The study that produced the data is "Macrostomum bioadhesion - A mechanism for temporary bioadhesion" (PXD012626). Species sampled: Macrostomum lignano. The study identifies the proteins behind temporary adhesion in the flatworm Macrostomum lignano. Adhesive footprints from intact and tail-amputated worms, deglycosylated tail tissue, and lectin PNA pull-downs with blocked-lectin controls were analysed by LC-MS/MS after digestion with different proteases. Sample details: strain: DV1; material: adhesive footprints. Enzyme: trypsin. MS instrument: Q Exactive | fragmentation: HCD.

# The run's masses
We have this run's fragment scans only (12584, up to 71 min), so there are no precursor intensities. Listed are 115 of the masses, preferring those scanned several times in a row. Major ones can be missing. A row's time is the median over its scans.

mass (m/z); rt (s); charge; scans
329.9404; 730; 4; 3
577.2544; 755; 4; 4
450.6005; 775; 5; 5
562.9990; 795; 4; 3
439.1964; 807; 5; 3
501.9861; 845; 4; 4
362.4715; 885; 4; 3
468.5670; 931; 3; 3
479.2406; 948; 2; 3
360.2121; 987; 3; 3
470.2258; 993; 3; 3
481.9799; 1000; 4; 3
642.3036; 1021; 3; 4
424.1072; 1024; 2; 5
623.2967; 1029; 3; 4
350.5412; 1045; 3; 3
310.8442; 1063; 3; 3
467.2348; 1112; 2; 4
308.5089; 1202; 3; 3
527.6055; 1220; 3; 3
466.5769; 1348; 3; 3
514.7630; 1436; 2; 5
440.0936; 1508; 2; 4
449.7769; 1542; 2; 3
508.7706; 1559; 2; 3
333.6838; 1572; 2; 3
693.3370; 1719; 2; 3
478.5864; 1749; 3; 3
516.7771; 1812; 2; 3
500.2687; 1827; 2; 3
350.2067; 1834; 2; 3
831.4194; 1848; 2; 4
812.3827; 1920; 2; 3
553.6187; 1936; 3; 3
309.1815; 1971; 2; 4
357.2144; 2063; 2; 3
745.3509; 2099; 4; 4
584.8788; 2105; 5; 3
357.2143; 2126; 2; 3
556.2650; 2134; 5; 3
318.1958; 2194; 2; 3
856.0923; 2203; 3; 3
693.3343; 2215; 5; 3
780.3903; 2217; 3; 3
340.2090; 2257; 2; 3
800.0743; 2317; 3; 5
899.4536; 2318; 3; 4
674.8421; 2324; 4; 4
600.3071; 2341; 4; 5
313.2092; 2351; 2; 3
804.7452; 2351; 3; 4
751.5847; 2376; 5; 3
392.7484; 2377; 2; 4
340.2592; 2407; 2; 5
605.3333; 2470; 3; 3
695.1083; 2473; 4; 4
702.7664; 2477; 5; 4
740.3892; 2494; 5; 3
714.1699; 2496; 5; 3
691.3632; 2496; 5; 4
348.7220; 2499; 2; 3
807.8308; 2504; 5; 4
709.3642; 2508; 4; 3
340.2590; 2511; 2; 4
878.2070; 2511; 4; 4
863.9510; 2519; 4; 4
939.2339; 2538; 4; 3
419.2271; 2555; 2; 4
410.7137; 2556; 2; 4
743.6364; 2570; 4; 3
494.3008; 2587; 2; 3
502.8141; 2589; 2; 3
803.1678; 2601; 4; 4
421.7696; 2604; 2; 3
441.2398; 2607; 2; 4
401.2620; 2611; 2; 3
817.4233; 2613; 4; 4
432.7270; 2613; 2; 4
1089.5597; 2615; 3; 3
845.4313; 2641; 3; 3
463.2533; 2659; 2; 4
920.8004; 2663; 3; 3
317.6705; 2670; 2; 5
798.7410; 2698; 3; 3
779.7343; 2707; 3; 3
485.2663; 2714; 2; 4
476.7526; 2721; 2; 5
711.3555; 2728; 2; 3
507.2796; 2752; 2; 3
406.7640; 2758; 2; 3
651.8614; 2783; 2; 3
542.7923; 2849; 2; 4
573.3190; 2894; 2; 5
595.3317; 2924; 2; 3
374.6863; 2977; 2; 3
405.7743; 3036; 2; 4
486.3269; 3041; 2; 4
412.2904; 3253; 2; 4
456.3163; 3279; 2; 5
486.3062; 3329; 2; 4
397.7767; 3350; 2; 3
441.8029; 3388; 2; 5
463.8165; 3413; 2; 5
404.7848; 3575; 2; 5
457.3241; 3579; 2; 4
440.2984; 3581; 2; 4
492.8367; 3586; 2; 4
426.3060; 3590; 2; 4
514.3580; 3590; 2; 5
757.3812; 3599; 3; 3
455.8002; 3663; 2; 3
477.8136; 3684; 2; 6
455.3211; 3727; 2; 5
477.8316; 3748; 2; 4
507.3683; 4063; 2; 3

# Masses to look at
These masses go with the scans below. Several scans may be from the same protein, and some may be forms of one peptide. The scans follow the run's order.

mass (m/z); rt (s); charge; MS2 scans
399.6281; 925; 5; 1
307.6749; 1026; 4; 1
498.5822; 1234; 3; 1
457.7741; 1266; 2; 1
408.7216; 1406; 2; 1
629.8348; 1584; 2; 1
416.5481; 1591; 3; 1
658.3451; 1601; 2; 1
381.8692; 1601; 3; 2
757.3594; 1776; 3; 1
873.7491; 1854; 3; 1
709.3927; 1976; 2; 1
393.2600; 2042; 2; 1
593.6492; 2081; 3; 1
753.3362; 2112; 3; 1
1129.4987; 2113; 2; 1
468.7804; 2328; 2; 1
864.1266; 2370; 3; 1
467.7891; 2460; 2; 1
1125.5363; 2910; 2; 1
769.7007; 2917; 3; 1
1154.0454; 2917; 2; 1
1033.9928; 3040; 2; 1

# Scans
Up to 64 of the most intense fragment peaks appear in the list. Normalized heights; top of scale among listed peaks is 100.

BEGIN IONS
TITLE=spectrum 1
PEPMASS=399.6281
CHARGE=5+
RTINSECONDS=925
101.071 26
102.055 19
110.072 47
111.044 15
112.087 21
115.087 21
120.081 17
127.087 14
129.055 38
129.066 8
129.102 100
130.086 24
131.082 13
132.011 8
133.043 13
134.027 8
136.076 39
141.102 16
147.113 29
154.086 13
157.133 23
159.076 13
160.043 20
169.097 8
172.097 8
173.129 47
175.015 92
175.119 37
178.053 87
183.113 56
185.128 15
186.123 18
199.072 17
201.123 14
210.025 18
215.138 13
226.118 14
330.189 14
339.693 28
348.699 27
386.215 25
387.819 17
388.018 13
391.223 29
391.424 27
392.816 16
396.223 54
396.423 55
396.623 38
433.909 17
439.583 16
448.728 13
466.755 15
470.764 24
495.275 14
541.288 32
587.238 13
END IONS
Suggested sequence: unidentified

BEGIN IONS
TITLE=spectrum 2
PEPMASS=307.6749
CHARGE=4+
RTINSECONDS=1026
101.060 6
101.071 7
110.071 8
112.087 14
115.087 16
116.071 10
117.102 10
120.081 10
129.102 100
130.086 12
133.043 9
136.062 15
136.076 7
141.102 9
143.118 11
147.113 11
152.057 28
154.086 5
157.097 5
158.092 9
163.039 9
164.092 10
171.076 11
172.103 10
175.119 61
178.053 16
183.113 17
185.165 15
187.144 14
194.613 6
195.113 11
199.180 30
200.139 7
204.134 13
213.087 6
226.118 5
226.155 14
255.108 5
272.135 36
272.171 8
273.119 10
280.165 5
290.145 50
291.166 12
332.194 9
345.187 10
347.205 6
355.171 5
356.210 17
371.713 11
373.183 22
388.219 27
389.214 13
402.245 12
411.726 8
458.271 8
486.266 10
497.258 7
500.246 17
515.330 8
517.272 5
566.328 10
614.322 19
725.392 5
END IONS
Suggested sequence: RDTIKPQVDR
Chance of being right: 99%
Competing matches: n/a
Fragment assignments: 175.12 = y1, 290.15 = y2, 389.21 = y3, 195.11 = y3++, 517.27 = y4, 614.32 = y5, 371.71 = y6++, 272.14 = b2, 373.18 = b3, 486.27 = b4, 356.21 = b6++, 158.09 = y1-NH3, 273.12 = y2-NH3, 500.25 = y4-NH3, 725.39 = y6-NH3, 255.11 = b2-NH3, 355.17 = b3-H2O, 347.21 = b6-H2O++, 411.73 = b7-NH3++, 345.19 = a3, 458.27 = a4, 101.07 = imm(Q), 112.09 = imm(R-NH3)

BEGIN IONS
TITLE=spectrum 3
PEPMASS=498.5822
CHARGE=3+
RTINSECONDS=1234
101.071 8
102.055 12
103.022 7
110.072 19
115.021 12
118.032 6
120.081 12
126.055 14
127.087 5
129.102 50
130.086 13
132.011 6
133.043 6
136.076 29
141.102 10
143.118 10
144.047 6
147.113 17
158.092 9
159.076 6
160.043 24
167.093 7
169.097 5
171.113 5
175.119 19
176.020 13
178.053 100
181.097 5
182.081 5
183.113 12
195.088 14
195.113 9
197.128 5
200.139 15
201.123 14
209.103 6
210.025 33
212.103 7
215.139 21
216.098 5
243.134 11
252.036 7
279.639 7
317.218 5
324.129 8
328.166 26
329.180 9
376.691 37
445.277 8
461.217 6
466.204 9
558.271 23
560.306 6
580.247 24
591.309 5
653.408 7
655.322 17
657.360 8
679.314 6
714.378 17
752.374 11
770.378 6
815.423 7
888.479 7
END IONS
Suggested sequence: GHEAANVTGPDGAAVK
Chance of being right: 99%
Competing matches: n/a
Fragment assignments: 147.11 = y1, 317.22 = y3, 445.28 = y5, 560.31 = y6, 657.36 = y7, 329.18 = y7++, 714.38 = y8, 815.42 = y9, 195.09 = b2, 324.13 = b3, 466.20 = b5, 580.25 = b6, 679.31 = b7, 129.10 = y1-H2O, 130.09 = y1-NH3, 167.09 = a2, 102.06 = imm(E), 110.07 = imm(H)

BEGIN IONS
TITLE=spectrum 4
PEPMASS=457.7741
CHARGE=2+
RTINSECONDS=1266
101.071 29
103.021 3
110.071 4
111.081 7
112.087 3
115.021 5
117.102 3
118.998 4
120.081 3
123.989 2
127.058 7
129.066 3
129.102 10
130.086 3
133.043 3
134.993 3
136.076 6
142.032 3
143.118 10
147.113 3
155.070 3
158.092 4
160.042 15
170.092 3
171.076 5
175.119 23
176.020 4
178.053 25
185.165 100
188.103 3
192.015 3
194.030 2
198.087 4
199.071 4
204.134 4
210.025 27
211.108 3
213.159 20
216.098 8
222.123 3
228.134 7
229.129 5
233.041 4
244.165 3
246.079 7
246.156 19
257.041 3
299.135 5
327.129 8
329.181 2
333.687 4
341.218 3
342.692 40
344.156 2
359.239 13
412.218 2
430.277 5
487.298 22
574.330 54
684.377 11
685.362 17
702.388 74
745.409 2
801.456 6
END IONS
Suggested sequence: LVQSGAIAR
Chance of being right: 99%
Competing matches: n/a
Fragment assignments: 175.12 = y1, 246.16 = y2, 359.24 = y3, 430.28 = y4, 487.30 = y5, 574.33 = y6, 702.39 = y7, 801.46 = y8, 213.16 = b2, 341.22 = b3, 158.09 = y1-NH3, 229.13 = y2-NH3, 684.38 = y7-H2O, 685.36 = y7-NH3, 342.69 = y7-H2O++, 185.17 = a2, 129.07 = int. GA, 188.10 = int. QS-CO, 198.09 = int. QS-H2O, 216.10 = int. QS, 228.13 = int. VQ, 329.18 = int. SGAI, 344.16 = int. QSGA, 101.07 = imm(Q), 112.09 = imm(R-NH3)

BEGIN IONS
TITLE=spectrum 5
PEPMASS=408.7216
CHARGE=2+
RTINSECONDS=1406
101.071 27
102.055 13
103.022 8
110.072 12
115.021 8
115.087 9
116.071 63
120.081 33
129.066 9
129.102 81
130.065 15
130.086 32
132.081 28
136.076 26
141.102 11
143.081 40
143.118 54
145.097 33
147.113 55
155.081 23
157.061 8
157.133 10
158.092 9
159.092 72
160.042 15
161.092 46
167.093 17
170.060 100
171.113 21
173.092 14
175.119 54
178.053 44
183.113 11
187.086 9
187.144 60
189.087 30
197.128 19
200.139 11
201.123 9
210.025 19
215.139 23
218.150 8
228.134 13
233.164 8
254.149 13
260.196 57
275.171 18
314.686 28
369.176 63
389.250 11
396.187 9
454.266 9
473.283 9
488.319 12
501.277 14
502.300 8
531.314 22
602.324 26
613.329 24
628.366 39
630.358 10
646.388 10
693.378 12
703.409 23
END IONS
Suggested sequence: WQNIGAK
Chance of being right: 90%
Competing matches: n/a
Fragment assignments: 147.11 = y1, 218.15 = y2, 275.17 = y3, 502.30 = y5, 630.36 = y6, 129.10 = y1-H2O, 130.09 = y1-NH3, 200.14 = y2-H2O, 201.12 = y2-NH3, 613.33 = y6-NH3, 101.07 = imm(Q), 159.09 = imm(W)

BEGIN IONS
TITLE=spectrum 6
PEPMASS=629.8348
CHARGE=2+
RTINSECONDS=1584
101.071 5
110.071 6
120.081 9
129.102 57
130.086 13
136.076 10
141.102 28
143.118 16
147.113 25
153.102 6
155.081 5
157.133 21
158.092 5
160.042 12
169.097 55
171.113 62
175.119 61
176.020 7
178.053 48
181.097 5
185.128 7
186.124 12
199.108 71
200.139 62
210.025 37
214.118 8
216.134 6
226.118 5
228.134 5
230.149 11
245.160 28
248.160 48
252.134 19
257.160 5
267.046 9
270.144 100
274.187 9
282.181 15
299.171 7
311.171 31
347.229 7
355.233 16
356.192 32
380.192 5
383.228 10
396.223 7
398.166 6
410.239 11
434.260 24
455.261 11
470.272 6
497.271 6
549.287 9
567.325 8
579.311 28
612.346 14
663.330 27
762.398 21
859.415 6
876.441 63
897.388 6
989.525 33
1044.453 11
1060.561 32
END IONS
Suggested sequence: TPAINVNDSVTK
Chance of being right: 99%
Competing matches: n/a
Fragment assignments: 147.11 = y1, 248.16 = y2, 347.23 = y3, 434.26 = y4, 549.29 = y5, 663.33 = y6, 762.40 = y7, 876.44 = y8, 989.53 = y9, 1060.56 = y10, 579.31 = y11++, 199.11 = b2, 270.14 = b3, 383.23 = b4, 497.27 = b5, 129.10 = y1-H2O, 130.09 = y1-NH3, 230.15 = y2-H2O, 859.42 = y8-NH3, 181.10 = b2-H2O, 252.13 = b3-H2O, 171.11 = a2, 355.23 = a4, 141.10 = int. PA-CO, 157.13 = int. AI-CO, 169.10 = int. PA, 185.13 = int. AI, 186.12 = int. NV-CO, 200.14 = int. IN-CO, 214.12 = int. NV, 228.13 = int. IN, 282.18 = int. PAI, 299.17 = int. AIN, 396.22 = int. PAIN

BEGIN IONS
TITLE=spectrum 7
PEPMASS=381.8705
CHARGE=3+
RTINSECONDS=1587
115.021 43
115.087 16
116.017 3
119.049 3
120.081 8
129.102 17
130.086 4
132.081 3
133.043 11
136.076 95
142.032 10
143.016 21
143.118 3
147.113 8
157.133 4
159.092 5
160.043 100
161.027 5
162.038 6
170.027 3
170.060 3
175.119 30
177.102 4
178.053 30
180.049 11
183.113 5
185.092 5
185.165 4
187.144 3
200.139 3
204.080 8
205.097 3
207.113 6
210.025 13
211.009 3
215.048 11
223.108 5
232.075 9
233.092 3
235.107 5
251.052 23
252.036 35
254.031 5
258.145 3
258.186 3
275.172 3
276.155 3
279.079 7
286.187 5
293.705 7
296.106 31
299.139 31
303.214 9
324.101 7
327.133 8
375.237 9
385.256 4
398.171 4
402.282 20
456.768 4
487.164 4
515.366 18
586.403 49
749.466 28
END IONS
Suggested sequence: AC(cam)YYAIVKR
Chance of being right: 99%
Competing matches: n/a
Fragment assignments: 175.12 = y1, 303.21 = y2, 402.28 = y3, 515.37 = y4, 258.19 = y4++, 586.40 = y5, 293.71 = y5++, 749.47 = y6, 375.24 = y6++, 456.77 = y7++, 232.08 = b2, 286.19 = y2-NH3, 385.26 = y3-NH3, 204.08 = a2, 398.17 = int. YYA, 487.16 = int. C(cam)YY, 133.04 = imm(C(cam)), 136.08 = imm(Y)

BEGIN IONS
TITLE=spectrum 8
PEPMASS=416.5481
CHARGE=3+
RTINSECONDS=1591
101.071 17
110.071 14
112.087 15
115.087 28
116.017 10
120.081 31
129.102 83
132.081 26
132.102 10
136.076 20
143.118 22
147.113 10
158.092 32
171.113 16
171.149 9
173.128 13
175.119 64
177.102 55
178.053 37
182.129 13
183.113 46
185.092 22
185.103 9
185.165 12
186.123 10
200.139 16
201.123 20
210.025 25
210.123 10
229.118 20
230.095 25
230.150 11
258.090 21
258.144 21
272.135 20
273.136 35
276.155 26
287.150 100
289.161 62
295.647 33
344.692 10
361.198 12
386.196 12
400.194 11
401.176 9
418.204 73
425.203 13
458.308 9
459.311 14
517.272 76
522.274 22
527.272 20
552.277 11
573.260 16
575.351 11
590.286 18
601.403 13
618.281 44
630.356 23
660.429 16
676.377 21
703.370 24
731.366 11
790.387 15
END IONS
Suggested sequence: (cam)-FRPC(cam)IVENR
Chance of being right: 90%
Competing matches: n/a
Fragment assignments: 175.12 = y1, 289.16 = y2, 418.20 = y3, 517.27 = y4, 630.36 = y5, 790.39 = y6, 522.27 = y8++, 361.20 = b2, 618.28 = b4, 731.37 = b5, 158.09 = y1-NH3, 272.14 = y2-NH3, 400.19 = y3-H2O, 401.18 = y3-NH3, 177.10 = a1, 590.29 = a4, 703.37 = a5, 527.27 = int. RPC(cam)I, 112.09 = imm(R-NH3), 120.08 = imm(F)

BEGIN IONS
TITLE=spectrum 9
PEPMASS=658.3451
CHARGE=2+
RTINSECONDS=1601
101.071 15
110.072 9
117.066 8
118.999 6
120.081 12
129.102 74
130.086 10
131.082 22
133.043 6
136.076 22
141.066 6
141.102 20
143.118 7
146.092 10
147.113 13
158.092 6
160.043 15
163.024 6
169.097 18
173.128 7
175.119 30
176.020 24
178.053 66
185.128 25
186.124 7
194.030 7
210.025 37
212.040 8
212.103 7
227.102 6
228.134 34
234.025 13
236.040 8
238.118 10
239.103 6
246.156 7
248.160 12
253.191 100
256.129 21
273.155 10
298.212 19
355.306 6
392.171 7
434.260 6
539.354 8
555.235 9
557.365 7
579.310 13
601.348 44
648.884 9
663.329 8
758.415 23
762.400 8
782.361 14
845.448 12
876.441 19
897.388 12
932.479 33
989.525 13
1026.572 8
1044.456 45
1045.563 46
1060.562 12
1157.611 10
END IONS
Relative to scan 6, the neutral mass is about 57.02 Da heavier. The peaks in common include scan 6's y2, y4, y6, y7, y8, y9, y10 and y11++. Shifted by that mass: that scan's b2 to 256.13.
Suggested sequence: (cam)-TPAINVNDSVTK
Chance of being right: 85%
Competing matches: other (15%)
Fragment assignments: 147.11 = y1, 248.16 = y2, 434.26 = y4, 663.33 = y6, 762.40 = y7, 876.44 = y8, 989.53 = y9, 1060.56 = y10, 1157.61 = y11, 579.31 = y11++, 256.13 = b2, 129.10 = y1-H2O, 130.09 = y1-NH3, 238.12 = b2-H2O, 131.08 = a1, 228.13 = a2

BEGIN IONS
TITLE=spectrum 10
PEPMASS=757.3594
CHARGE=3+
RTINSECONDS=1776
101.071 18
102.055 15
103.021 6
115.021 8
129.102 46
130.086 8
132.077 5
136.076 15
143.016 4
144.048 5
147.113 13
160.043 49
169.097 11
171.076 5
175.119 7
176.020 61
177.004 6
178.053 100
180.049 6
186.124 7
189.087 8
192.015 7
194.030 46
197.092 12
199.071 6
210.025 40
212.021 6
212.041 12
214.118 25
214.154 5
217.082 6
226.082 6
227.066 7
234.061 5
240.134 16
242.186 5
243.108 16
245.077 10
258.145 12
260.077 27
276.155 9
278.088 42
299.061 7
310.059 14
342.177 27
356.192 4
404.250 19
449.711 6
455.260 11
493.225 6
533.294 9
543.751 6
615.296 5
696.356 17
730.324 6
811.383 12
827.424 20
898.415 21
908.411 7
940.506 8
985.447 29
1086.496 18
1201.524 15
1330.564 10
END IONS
Suggested sequence: VNQIKDEIEDTSSDYEKEK
Chance of being right: 99%
Competing matches: n/a
Fragment assignments: 147.11 = y1, 276.16 = y2, 404.25 = y3, 533.29 = y4, 696.36 = y5, 811.38 = y6, 898.42 = y7, 449.71 = y7++, 985.45 = y8, 493.23 = y8++, 1086.50 = y9, 543.75 = y9++, 1201.52 = y10, 1330.56 = y11, 908.41 = y15++, 214.12 = b2, 342.18 = b3, 455.26 = b4, 827.42 = b7, 940.51 = b8, 129.10 = y1-H2O, 130.09 = y1-NH3, 258.15 = y2-H2O, 197.09 = b2-NH3, 186.12 = a2, 356.19 = int. NQI, 101.07 = imm(Q), 102.06 = imm(E), 136.08 = imm(Y)

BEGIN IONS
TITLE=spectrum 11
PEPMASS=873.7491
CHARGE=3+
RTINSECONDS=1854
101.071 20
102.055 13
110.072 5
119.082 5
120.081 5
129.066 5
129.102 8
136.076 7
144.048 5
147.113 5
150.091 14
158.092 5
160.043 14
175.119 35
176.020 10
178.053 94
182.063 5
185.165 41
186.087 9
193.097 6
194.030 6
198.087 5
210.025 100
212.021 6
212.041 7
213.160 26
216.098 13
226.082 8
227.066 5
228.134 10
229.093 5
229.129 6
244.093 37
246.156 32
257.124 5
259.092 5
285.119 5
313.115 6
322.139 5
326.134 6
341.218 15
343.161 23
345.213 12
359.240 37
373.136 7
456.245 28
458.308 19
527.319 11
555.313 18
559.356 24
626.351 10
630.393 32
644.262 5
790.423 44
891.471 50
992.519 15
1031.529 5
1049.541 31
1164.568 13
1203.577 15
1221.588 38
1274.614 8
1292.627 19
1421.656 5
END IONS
Suggested sequence: LVQDVANNTNEEAGDGTTC(cam)ATVLAR
Chance of being right: 99%
Competing matches: n/a
Fragment assignments: 175.12 = y1, 246.16 = y2, 359.24 = y3, 458.31 = y4, 559.36 = y5, 630.39 = y6, 790.42 = y7, 891.47 = y8, 992.52 = y9, 1049.54 = y10, 1164.57 = y11, 1221.59 = y12, 1292.63 = y13, 1421.66 = y14, 213.16 = b2, 341.22 = b3, 456.25 = b4, 555.31 = b5, 626.35 = b6, 158.09 = y1-NH3, 229.13 = y2-NH3, 1031.53 = y10-H2O, 1203.58 = y12-H2O, 1274.61 = y13-H2O, 185.17 = a2, 527.32 = a5, 129.07 = int. AG, 186.09 = int. AN, 198.09 = int. NT-H2O, 216.10 = int. NT, 228.13 = int. VQ, 229.09 = int. NN, 244.09 = int. QD, 259.09 = int. EE, 343.16 = int. VQD, 373.14 = int. NEE, 101.07 = imm(Q), 102.06 = imm(E)

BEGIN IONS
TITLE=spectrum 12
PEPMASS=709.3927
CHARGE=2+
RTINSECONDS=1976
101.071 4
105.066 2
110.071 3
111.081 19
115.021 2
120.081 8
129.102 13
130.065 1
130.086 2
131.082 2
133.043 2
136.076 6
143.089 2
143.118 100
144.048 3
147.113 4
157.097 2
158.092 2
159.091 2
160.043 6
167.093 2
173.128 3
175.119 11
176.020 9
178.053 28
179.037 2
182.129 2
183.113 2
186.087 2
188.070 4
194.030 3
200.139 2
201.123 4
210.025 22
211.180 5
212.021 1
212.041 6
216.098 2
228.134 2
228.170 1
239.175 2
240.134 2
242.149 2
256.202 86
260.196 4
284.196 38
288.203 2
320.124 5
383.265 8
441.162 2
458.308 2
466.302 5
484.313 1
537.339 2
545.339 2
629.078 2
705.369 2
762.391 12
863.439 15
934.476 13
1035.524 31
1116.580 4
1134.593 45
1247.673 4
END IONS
Suggested sequence: (cam)-IIVTATGC(cam)SGIIR
Chance of being right: 80%
Competing matches: other (20%)
Fragment assignments: 175.12 = y1, 288.20 = y2, 458.31 = y4, 545.34 = y5, 705.37 = y6, 762.39 = y7, 863.44 = y8, 934.48 = y9, 1035.52 = y10, 1134.59 = y11, 1247.67 = y12, 284.20 = b2, 383.27 = b3, 484.31 = b4, 158.09 = y1-NH3, 1116.58 = y11-H2O, 466.30 = b4-H2O, 537.34 = b5-H2O, 143.12 = a1, 256.20 = a2, 173.13 = int. VT-CO, 183.11 = int. VT-H2O, 201.12 = int. VT, 133.04 = imm(C(cam))

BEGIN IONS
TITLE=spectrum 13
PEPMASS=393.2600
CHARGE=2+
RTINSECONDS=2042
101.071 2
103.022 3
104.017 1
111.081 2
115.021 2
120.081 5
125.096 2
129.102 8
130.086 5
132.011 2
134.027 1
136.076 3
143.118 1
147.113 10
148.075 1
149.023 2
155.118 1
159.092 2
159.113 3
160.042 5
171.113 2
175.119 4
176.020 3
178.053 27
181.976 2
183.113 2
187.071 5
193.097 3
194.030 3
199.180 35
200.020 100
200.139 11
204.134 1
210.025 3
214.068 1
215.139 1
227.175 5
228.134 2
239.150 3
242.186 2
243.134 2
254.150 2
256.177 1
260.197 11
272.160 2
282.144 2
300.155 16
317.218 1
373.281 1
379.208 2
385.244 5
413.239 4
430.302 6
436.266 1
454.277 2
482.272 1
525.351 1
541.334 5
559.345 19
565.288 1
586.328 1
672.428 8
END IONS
Suggested sequence: LIEGLLK
Chance of being right: 99%
Competing matches: n/a
Fragment assignments: 147.11 = y1, 260.20 = y2, 373.28 = y3, 430.30 = y4, 559.35 = y5, 672.43 = y6, 227.18 = b2, 413.24 = b4, 129.10 = y1-H2O, 130.09 = y1-NH3, 242.19 = y2-H2O, 541.33 = y5-H2O, 199.18 = a2, 385.24 = a4, 282.14 = int. IEG-H2O, 300.16 = int. IEG

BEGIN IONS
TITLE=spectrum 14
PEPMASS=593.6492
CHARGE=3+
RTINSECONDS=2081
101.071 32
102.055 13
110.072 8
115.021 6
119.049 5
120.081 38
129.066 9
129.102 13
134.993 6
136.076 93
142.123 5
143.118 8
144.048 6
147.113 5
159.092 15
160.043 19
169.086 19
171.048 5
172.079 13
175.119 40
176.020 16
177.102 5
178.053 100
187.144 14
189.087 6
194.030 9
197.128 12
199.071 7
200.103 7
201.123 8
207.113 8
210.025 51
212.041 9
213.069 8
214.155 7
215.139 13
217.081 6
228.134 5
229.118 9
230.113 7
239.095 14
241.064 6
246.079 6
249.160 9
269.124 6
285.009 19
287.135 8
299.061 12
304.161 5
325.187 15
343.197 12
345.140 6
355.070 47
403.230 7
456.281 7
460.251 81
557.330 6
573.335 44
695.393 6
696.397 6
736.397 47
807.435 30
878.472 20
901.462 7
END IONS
Suggested sequence: LTQLTSEQAAYLGVER
Chance of being right: 99%
Competing matches: n/a
Fragment assignments: 175.12 = y1, 304.16 = y2, 403.23 = y3, 460.25 = y4, 573.34 = y5, 736.40 = y6, 807.44 = y7, 878.47 = y8, 215.14 = b2, 343.20 = b3, 456.28 = b4, 557.33 = b5, 901.46 = b8, 287.14 = y2-NH3, 197.13 = b2-H2O, 325.19 = b3-H2O, 187.14 = a2, 189.09 = int. TS, 199.07 = int. SE-H2O, 200.10 = int. QA, 201.12 = int. VE-CO, 217.08 = int. SE, 229.12 = int. VE, 230.11 = int. TQ, 345.14 = int. SEQ, 101.07 = imm(Q), 102.06 = imm(E), 136.08 = imm(Y)

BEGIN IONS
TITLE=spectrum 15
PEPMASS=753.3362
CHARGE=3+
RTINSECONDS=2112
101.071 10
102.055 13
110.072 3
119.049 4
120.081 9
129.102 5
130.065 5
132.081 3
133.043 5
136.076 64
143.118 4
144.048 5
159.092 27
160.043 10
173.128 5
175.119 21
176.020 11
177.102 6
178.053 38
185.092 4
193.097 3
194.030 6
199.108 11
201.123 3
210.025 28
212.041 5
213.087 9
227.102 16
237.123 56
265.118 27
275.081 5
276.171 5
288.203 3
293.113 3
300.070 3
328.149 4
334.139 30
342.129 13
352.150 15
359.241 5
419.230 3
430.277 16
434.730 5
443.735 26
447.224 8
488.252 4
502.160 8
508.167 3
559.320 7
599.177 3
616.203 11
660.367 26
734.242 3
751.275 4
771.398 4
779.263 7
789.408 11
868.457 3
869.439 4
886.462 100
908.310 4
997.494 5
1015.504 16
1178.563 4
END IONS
Suggested sequence: TYSLPDEC(cam)NYEPETEAAIR
Chance of being right: 99%
Competing matches: n/a
Fragment assignments: 175.12 = y1, 288.20 = y2, 359.24 = y3, 430.28 = y4, 559.32 = y5, 660.37 = y6, 789.41 = y7, 886.46 = y8, 443.74 = y8++, 1015.50 = y9, 1178.56 = y10, 265.12 = b2, 352.15 = b3, 771.40 = y7-H2O, 868.46 = y8-H2O, 869.44 = y8-NH3, 434.73 = y8-H2O++, 997.49 = y9-H2O, 334.14 = b3-H2O, 447.22 = b4-H2O, 237.12 = a2, 173.13 = int. SL-CO, 185.09 = int. PD-CO, 199.11 = int. EP-CO, 201.12 = int. SL, 213.09 = int. PD, 227.10 = int. EP, 275.08 = int. C(cam)N, 293.11 = int. YE, 328.15 = int. PET, 342.13 = int. PDE, 502.16 = int. PDEC(cam), 616.20 = int. PDEC(cam)N, 779.26 = int. PDEC(cam)NY, 102.06 = imm(E), 133.04 = imm(C(cam)), 136.08 = imm(Y)

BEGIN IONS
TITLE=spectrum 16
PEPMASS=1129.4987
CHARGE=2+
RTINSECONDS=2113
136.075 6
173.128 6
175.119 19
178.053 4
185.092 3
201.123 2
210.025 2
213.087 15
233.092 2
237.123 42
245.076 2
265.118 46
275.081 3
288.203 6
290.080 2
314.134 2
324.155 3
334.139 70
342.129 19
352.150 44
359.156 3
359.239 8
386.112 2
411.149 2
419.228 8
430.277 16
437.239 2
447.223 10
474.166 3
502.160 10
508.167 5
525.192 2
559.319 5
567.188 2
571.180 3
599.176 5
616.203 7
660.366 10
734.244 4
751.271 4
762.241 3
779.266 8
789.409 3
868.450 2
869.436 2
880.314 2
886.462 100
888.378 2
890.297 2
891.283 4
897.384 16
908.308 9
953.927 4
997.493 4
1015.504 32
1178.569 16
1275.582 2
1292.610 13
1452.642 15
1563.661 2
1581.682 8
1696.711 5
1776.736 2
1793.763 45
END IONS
Same neutral mass as scan 15, at another charge and at about the same time. Shared peaks include that scan's y3, y4, y5, y6, y7, y8, y9 and y10.
Suggested sequence: TYSLPDEC(cam)NYEPETEAAIR
Chance of being right: 99%
Competing matches: n/a
Fragment assignments: 175.12 = y1, 288.20 = y2, 359.24 = y3, 430.28 = y4, 559.32 = y5, 660.37 = y6, 789.41 = y7, 886.46 = y8, 1015.50 = y9, 1178.57 = y10, 1292.61 = y11, 1452.64 = y12, 1581.68 = y13, 1696.71 = y14, 1793.76 = y15, 897.38 = y15++, 953.93 = y16++, 265.12 = b2, 352.15 = b3, 868.45 = y8-H2O, 869.44 = y8-NH3, 997.49 = y9-H2O, 1275.58 = y11-NH3, 1563.66 = y13-H2O, 1776.74 = y15-NH3, 888.38 = y15-H2O++, 334.14 = b3-H2O, 447.22 = b4-H2O, 237.12 = a2, 324.16 = a3, 173.13 = int. SL-CO, 185.09 = int. PD-CO, 201.12 = int. SL, 213.09 = int. PD, 245.08 = int. DE, 275.08 = int. C(cam)N, 290.08 = int. EC(cam), 342.13 = int. PDE, 502.16 = int. PDEC(cam), 567.19 = int. EC(cam)NY, 616.20 = int. PDEC(cam)N, 779.27 = int. PDEC(cam)NY, 136.08 = imm(Y)

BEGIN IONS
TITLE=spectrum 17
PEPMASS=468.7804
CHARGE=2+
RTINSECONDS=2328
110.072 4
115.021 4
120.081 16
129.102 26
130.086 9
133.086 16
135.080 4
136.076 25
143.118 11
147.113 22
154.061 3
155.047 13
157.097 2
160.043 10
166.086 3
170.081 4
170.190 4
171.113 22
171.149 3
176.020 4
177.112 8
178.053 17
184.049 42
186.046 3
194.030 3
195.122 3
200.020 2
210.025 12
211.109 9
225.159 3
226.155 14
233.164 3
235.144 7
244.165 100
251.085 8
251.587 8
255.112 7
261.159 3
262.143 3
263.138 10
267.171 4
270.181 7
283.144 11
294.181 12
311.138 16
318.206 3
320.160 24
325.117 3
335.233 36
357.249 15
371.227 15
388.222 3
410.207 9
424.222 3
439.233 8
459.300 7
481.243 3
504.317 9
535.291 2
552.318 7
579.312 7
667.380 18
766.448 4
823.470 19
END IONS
Suggested sequence: LGVYFLPK
Chance of being right: 99%
Competing matches: n/a
Fragment assignments: 147.11 = y1, 244.17 = y2, 357.25 = y3, 504.32 = y4, 667.38 = y5, 766.45 = y6, 823.47 = y7, 171.11 = b2, 270.18 = b3, 129.10 = y1-H2O, 130.09 = y1-NH3, 226.16 = y2-H2O, 143.12 = a2, 320.16 = int. GVY, 410.21 = int. VYF, 424.22 = int. YFL, 120.08 = imm(F), 136.08 = imm(Y)

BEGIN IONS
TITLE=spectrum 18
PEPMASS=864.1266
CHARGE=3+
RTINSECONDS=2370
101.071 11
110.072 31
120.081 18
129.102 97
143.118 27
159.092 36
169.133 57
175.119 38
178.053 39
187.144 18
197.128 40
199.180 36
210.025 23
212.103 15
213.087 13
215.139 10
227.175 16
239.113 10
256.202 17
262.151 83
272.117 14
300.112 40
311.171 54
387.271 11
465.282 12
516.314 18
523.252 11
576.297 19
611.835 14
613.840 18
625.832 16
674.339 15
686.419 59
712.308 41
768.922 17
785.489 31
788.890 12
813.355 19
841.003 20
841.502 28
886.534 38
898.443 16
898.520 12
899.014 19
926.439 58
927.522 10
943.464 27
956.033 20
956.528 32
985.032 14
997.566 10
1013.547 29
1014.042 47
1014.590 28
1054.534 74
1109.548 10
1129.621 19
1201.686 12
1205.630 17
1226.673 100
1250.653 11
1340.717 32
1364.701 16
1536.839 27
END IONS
Suggested sequence: C(pyrocam)RPSLDTLKPVNPDQTVGIEIVR
Chance of being right: 70%
Competing matches: other (30%)
Fragment assignments: 175.12 = y1, 387.27 = y3, 516.31 = y4, 686.42 = y6, 785.49 = y7, 886.53 = y8, 1014.59 = y9, 1129.62 = y10, 1226.67 = y11, 613.84 = y11++, 1340.72 = y12, 1536.84 = y14, 768.92 = y14++, 300.11 = b2, 712.31 = b6, 813.36 = b7, 926.44 = b8, 1054.53 = b9, 576.30 = b10++, 1250.65 = b11, 625.83 = b11++, 1364.70 = b12, 788.89 = b14++, 674.34 = b12-NH3++, 272.12 = a2, 898.44 = a8, 169.13 = int. PV-CO, 187.14 = int. TL-CO, 197.13 = int. PV, 212.10 = int. NP, 213.09 = int. PD, 215.14 = int. TL, 311.17 = int. PVN, 523.25 = int. PVNPD, 101.07 = imm(Q)

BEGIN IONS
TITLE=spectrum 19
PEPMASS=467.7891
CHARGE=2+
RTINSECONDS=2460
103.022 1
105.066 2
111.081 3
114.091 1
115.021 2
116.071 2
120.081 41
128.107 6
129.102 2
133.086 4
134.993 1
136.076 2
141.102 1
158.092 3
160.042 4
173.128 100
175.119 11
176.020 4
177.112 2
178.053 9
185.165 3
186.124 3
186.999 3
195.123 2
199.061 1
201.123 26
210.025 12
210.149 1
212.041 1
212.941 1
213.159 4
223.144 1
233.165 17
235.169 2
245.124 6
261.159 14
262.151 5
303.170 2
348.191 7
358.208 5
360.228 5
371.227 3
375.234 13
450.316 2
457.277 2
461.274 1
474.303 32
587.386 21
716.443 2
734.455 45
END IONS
Suggested sequence: SIFLVLSR
Chance of being right: 99%
Competing matches: n/a
Fragment assignments: 175.12 = y1, 262.15 = y2, 375.23 = y3, 474.30 = y4, 587.39 = y5, 734.46 = y6, 201.12 = b2, 348.19 = b3, 461.27 = b4, 158.09 = y1-NH3, 245.12 = y2-NH3, 358.21 = y3-NH3, 457.28 = y4-NH3, 716.44 = y6-H2O, 173.13 = a2, 185.17 = int. LV-CO, 213.16 = int. LV, 233.17 = int. IF-CO, 261.16 = int. IF, 360.23 = int. FLV, 120.08 = imm(F)

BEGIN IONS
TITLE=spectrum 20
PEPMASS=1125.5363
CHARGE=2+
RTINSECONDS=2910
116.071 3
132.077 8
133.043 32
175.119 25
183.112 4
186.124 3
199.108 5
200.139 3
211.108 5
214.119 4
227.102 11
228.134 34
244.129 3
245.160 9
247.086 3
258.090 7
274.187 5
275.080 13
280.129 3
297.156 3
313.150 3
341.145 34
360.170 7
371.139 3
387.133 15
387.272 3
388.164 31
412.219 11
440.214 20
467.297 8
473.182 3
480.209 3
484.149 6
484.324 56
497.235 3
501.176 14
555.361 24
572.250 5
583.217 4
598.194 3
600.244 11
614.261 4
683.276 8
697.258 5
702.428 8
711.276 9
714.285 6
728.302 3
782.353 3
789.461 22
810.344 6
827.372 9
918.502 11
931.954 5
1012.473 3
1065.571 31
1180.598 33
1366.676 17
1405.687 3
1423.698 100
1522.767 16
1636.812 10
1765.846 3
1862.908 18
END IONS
Suggested sequence: INC(cam)PENVGWDFESFAPLVR
Chance of being right: 99%
Competing matches: n/a
Fragment assignments: 175.12 = y1, 274.19 = y2, 387.27 = y3, 484.32 = y4, 555.36 = y5, 702.43 = y6, 789.46 = y7, 918.50 = y8, 1065.57 = y9, 1180.60 = y10, 1366.68 = y11, 1423.70 = y12, 1522.77 = y13, 1636.81 = y14, 1765.85 = y15, 1862.91 = y16, 931.95 = y16++, 228.13 = b2, 388.16 = b3, 614.26 = b5, 728.30 = b6, 827.37 = b7, 467.30 = y4-NH3, 1405.69 = y12-H2O, 211.11 = b2-NH3, 371.14 = b3-NH3, 711.28 = b6-NH3, 810.34 = b7-NH3, 200.14 = a2, 360.17 = a3, 186.12 = int. NV-CO, 199.11 = int. PE-CO, 214.12 = int. NV, 227.10 = int. PE, 247.09 = int. NC(cam)-CO, 258.09 = int. C(cam)P, 275.08 = int. NC(cam), 341.15 = int. PEN, 387.13 = int. C(cam)PE, 440.21 = int. PENV, 497.24 = int. PENVG, 501.18 = int. NC(cam)PE, 133.04 = imm(C(cam))

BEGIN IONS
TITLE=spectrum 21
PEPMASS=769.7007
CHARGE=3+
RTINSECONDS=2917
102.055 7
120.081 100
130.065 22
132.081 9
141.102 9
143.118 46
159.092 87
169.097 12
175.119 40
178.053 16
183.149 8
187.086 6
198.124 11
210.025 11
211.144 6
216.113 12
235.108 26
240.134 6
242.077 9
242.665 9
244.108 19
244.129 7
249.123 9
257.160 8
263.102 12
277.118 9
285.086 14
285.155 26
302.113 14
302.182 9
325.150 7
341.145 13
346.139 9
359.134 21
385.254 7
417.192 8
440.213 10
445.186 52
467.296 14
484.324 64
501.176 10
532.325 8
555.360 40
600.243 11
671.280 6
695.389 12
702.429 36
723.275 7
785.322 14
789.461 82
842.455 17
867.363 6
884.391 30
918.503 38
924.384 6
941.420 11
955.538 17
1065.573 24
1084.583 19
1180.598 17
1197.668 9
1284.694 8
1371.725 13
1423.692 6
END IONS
Relative to scan 20, the neutral mass is about 57.02 Da heavier. Recurring here: scan 20's y4, y5, y6, y7, y8, y9, y10 and y12. Moved by the same mass: scan 20's b2 to 285.16, b3 to 445.19, b5 to 671.28, b6 to 785.32, b7 to 884.39.
Suggested sequence: (cam)-INC(cam)PENVGWDFESFAPLVR
Chance of being right: 70%
Competing matches: other (30%)
Fragment assignments: 175.12 = y1, 484.32 = y4, 242.67 = y4++, 555.36 = y5, 702.43 = y6, 789.46 = y7, 918.50 = y8, 1065.57 = y9, 1180.60 = y10, 1423.69 = y12, 285.16 = b2, 445.19 = b3, 671.28 = b5, 785.32 = b6, 884.39 = b7, 941.42 = b8, 467.30 = y4-NH3, 867.36 = b7-NH3, 924.38 = b8-NH3, 143.12 = a1, 257.16 = a2, 417.19 = a3, 141.10 = int. AP-CO, 169.10 = int. AP, 183.15 = int. PL-CO, 211.14 = int. PL, 216.11 = int. GW-CO, 235.11 = int. SF, 244.11 = int. GW, 249.12 = int. FE-CO, 263.10 = int. DF, 277.12 = int. FE, 302.11 = int. WD, 341.15 = int. PEN, 359.13 = int. GWD, 440.21 = int. PENV, 501.18 = int. NC(cam)PE, 102.06 = imm(E), 120.08 = imm(F), 159.09 = imm(W)

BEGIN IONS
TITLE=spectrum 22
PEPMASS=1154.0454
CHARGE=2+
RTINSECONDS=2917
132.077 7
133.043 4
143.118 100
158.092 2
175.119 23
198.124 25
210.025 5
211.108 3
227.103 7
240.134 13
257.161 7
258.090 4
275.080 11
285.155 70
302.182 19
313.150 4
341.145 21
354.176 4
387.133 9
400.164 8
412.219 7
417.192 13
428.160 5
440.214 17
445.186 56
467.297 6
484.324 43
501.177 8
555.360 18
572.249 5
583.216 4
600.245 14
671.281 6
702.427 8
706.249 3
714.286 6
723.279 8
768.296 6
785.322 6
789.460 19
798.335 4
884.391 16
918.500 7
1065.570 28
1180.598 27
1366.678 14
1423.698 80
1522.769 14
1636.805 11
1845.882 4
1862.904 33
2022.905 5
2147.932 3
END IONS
Compared with scan 20, this peptide measures about 57.02 Da heavier. The peaks in common include scan 20's y8, y9, y10, y11, y12, y13, y14 and y16. Moved by the same mass: that scan's b2 to 285.16, b3 to 445.19, b5 to 671.28, b6 to 785.32, b7 to 884.39.
Suggested sequence: (cam)-INC(cam)PENVGWDFESFAPLVR
Chance of being right: 65%
Competing matches: other (35%)
Fragment assignments: 175.12 = y1, 484.32 = y4, 555.36 = y5, 702.43 = y6, 789.46 = y7, 918.50 = y8, 1065.57 = y9, 1180.60 = y10, 1366.68 = y11, 1423.70 = y12, 1522.77 = y13, 1636.81 = y14, 1862.90 = y16, 285.16 = b2, 445.19 = b3, 671.28 = b5, 785.32 = b6, 884.39 = b7, 158.09 = y1-NH3, 467.30 = y4-NH3, 1845.88 = y16-NH3, 428.16 = b3-NH3, 768.30 = b6-NH3, 143.12 = a1, 257.16 = a2, 417.19 = a3, 227.10 = int. PE, 258.09 = int. C(cam)P, 275.08 = int. NC(cam), 341.15 = int. PEN, 387.13 = int. C(cam)PE, 440.21 = int. PENV, 501.18 = int. NC(cam)PE, 133.04 = imm(C(cam))

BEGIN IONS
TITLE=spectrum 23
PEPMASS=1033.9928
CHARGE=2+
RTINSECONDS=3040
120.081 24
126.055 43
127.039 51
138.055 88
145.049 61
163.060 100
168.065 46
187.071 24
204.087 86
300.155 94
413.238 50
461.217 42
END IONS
Suggested sequence: EGLLIVDIYQDWC(cam)GPC(cam)K at M+1
Chance of being right: 45%
Competing matches: other (55%)
Fragment assignments: 461.22 = y4, 187.07 = b2, 300.16 = b3, 413.24 = b4

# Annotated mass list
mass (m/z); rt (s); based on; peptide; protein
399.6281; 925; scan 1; unknown; -
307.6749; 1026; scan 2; RDTIKPQVDR; Adenosylhomocysteinase (A0A267DL78)
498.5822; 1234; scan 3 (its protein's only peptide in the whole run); GHEAANVTGPDGAAVK; Uncharacterized protein (A0A267FQF8) (rests on one peptide)
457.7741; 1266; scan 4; LVQSGAIAR; Uncharacterized protein (A0A267GL96)
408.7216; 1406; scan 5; WQNIGAK; Heat shock protein 60 (A0A1I8JF38)
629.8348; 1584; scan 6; TPAINVNDSVTK; Adenosylhomocysteinase (A0A267DL78)
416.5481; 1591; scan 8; (cam)-FRPC(cam)IVENR; Uncharacterized protein (A0A267EB74)
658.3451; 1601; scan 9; (cam)-TPAINVNDSVTK; Adenosylhomocysteinase (A0A267DL78)
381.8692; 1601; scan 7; AC(cam)YYAIVKR; Uncharacterized protein (A0A267EB74)
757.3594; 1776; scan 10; VNQIKDEIEDTSSDYEKEK; Heat shock protein 60 (A0A1I8JF38)
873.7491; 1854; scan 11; LVQDVANNTNEEAGDGTTC(cam)ATVLAR; Heat shock protein 60 (A0A1I8JF38)
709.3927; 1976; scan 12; (cam)-IIVTATGC(cam)SGIIR (uncertain); Adenosylhomocysteinase (A0A267DL78), if the peptide is right
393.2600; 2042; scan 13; LIEGLLK; Uncharacterized protein (A0A267GL96)
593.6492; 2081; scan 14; LTQLTSEQAAYLGVER; Adenosylhomocysteinase (A0A267DL78)
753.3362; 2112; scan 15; TYSLPDEC(cam)NYEPETEAAIR; Uncharacterized protein (A0A267EB74)
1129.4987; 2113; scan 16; TYSLPDEC(cam)NYEPETEAAIR; Uncharacterized protein (A0A267EB74)
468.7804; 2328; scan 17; LGVYFLPK; Adenosylhomocysteinase (A0A267DL78)
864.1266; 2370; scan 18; C(pyrocam)RPSLDTLKPVNPDQTVGIEIVR (uncertain); Heat shock protein 60 (A0A1I8JF38), if the peptide is right
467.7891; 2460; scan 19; SIFLVLSR; Thioredoxin domain-containing protein (A0A267G270)
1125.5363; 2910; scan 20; INC(cam)PENVGWDFESFAPLVR; Uncharacterized protein (A0A267EB74)
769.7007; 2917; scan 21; (cam)-INC(cam)PENVGWDFESFAPLVR (uncertain); Uncharacterized protein (A0A267EB74), if the peptide is right
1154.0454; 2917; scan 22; (cam)-INC(cam)PENVGWDFESFAPLVR (uncertain); Uncharacterized protein (A0A267EB74), if the peptide is right
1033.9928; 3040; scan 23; EGLLIVDIYQDWC(cam)GPC(cam)K at M+1 (only a guess); Thioredoxin domain-containing protein (A0A267G270), if the peptide is right

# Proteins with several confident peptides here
- Scans 2, 6, 9, 14 and 17: 4 peptides of Adenosylhomocysteinase (BOX15_Mlig007282g1, A0A267DL78). These scans cover residues 175-186, 317-326, 378-385 and 403-418 of its 429 residues. Scan 12 may belong here too.
- Scans 4 and 13: 2 peptides of Uncharacterized protein (BOX15_Mlig005819g1, A0A267GL96). These scans cover residues 91-99 and 158-164 of its 232 residues.
- Scans 5, 10 and 11: 3 peptides of Heat shock protein 60 (A0A1I8JF38). These scans cover residues 93-124 and 374-392 of its 584 residues. Scan 18 may belong here too.
- Scans 7, 8, 15, 16 and 20: 4 peptides of Uncharacterized protein (BOX15_Mlig029205g1, A0A267EB74). These scans cover residues 44-62, 124-132 and 155-182 of its 193 residues. Scans 21 and 22 may belong here too.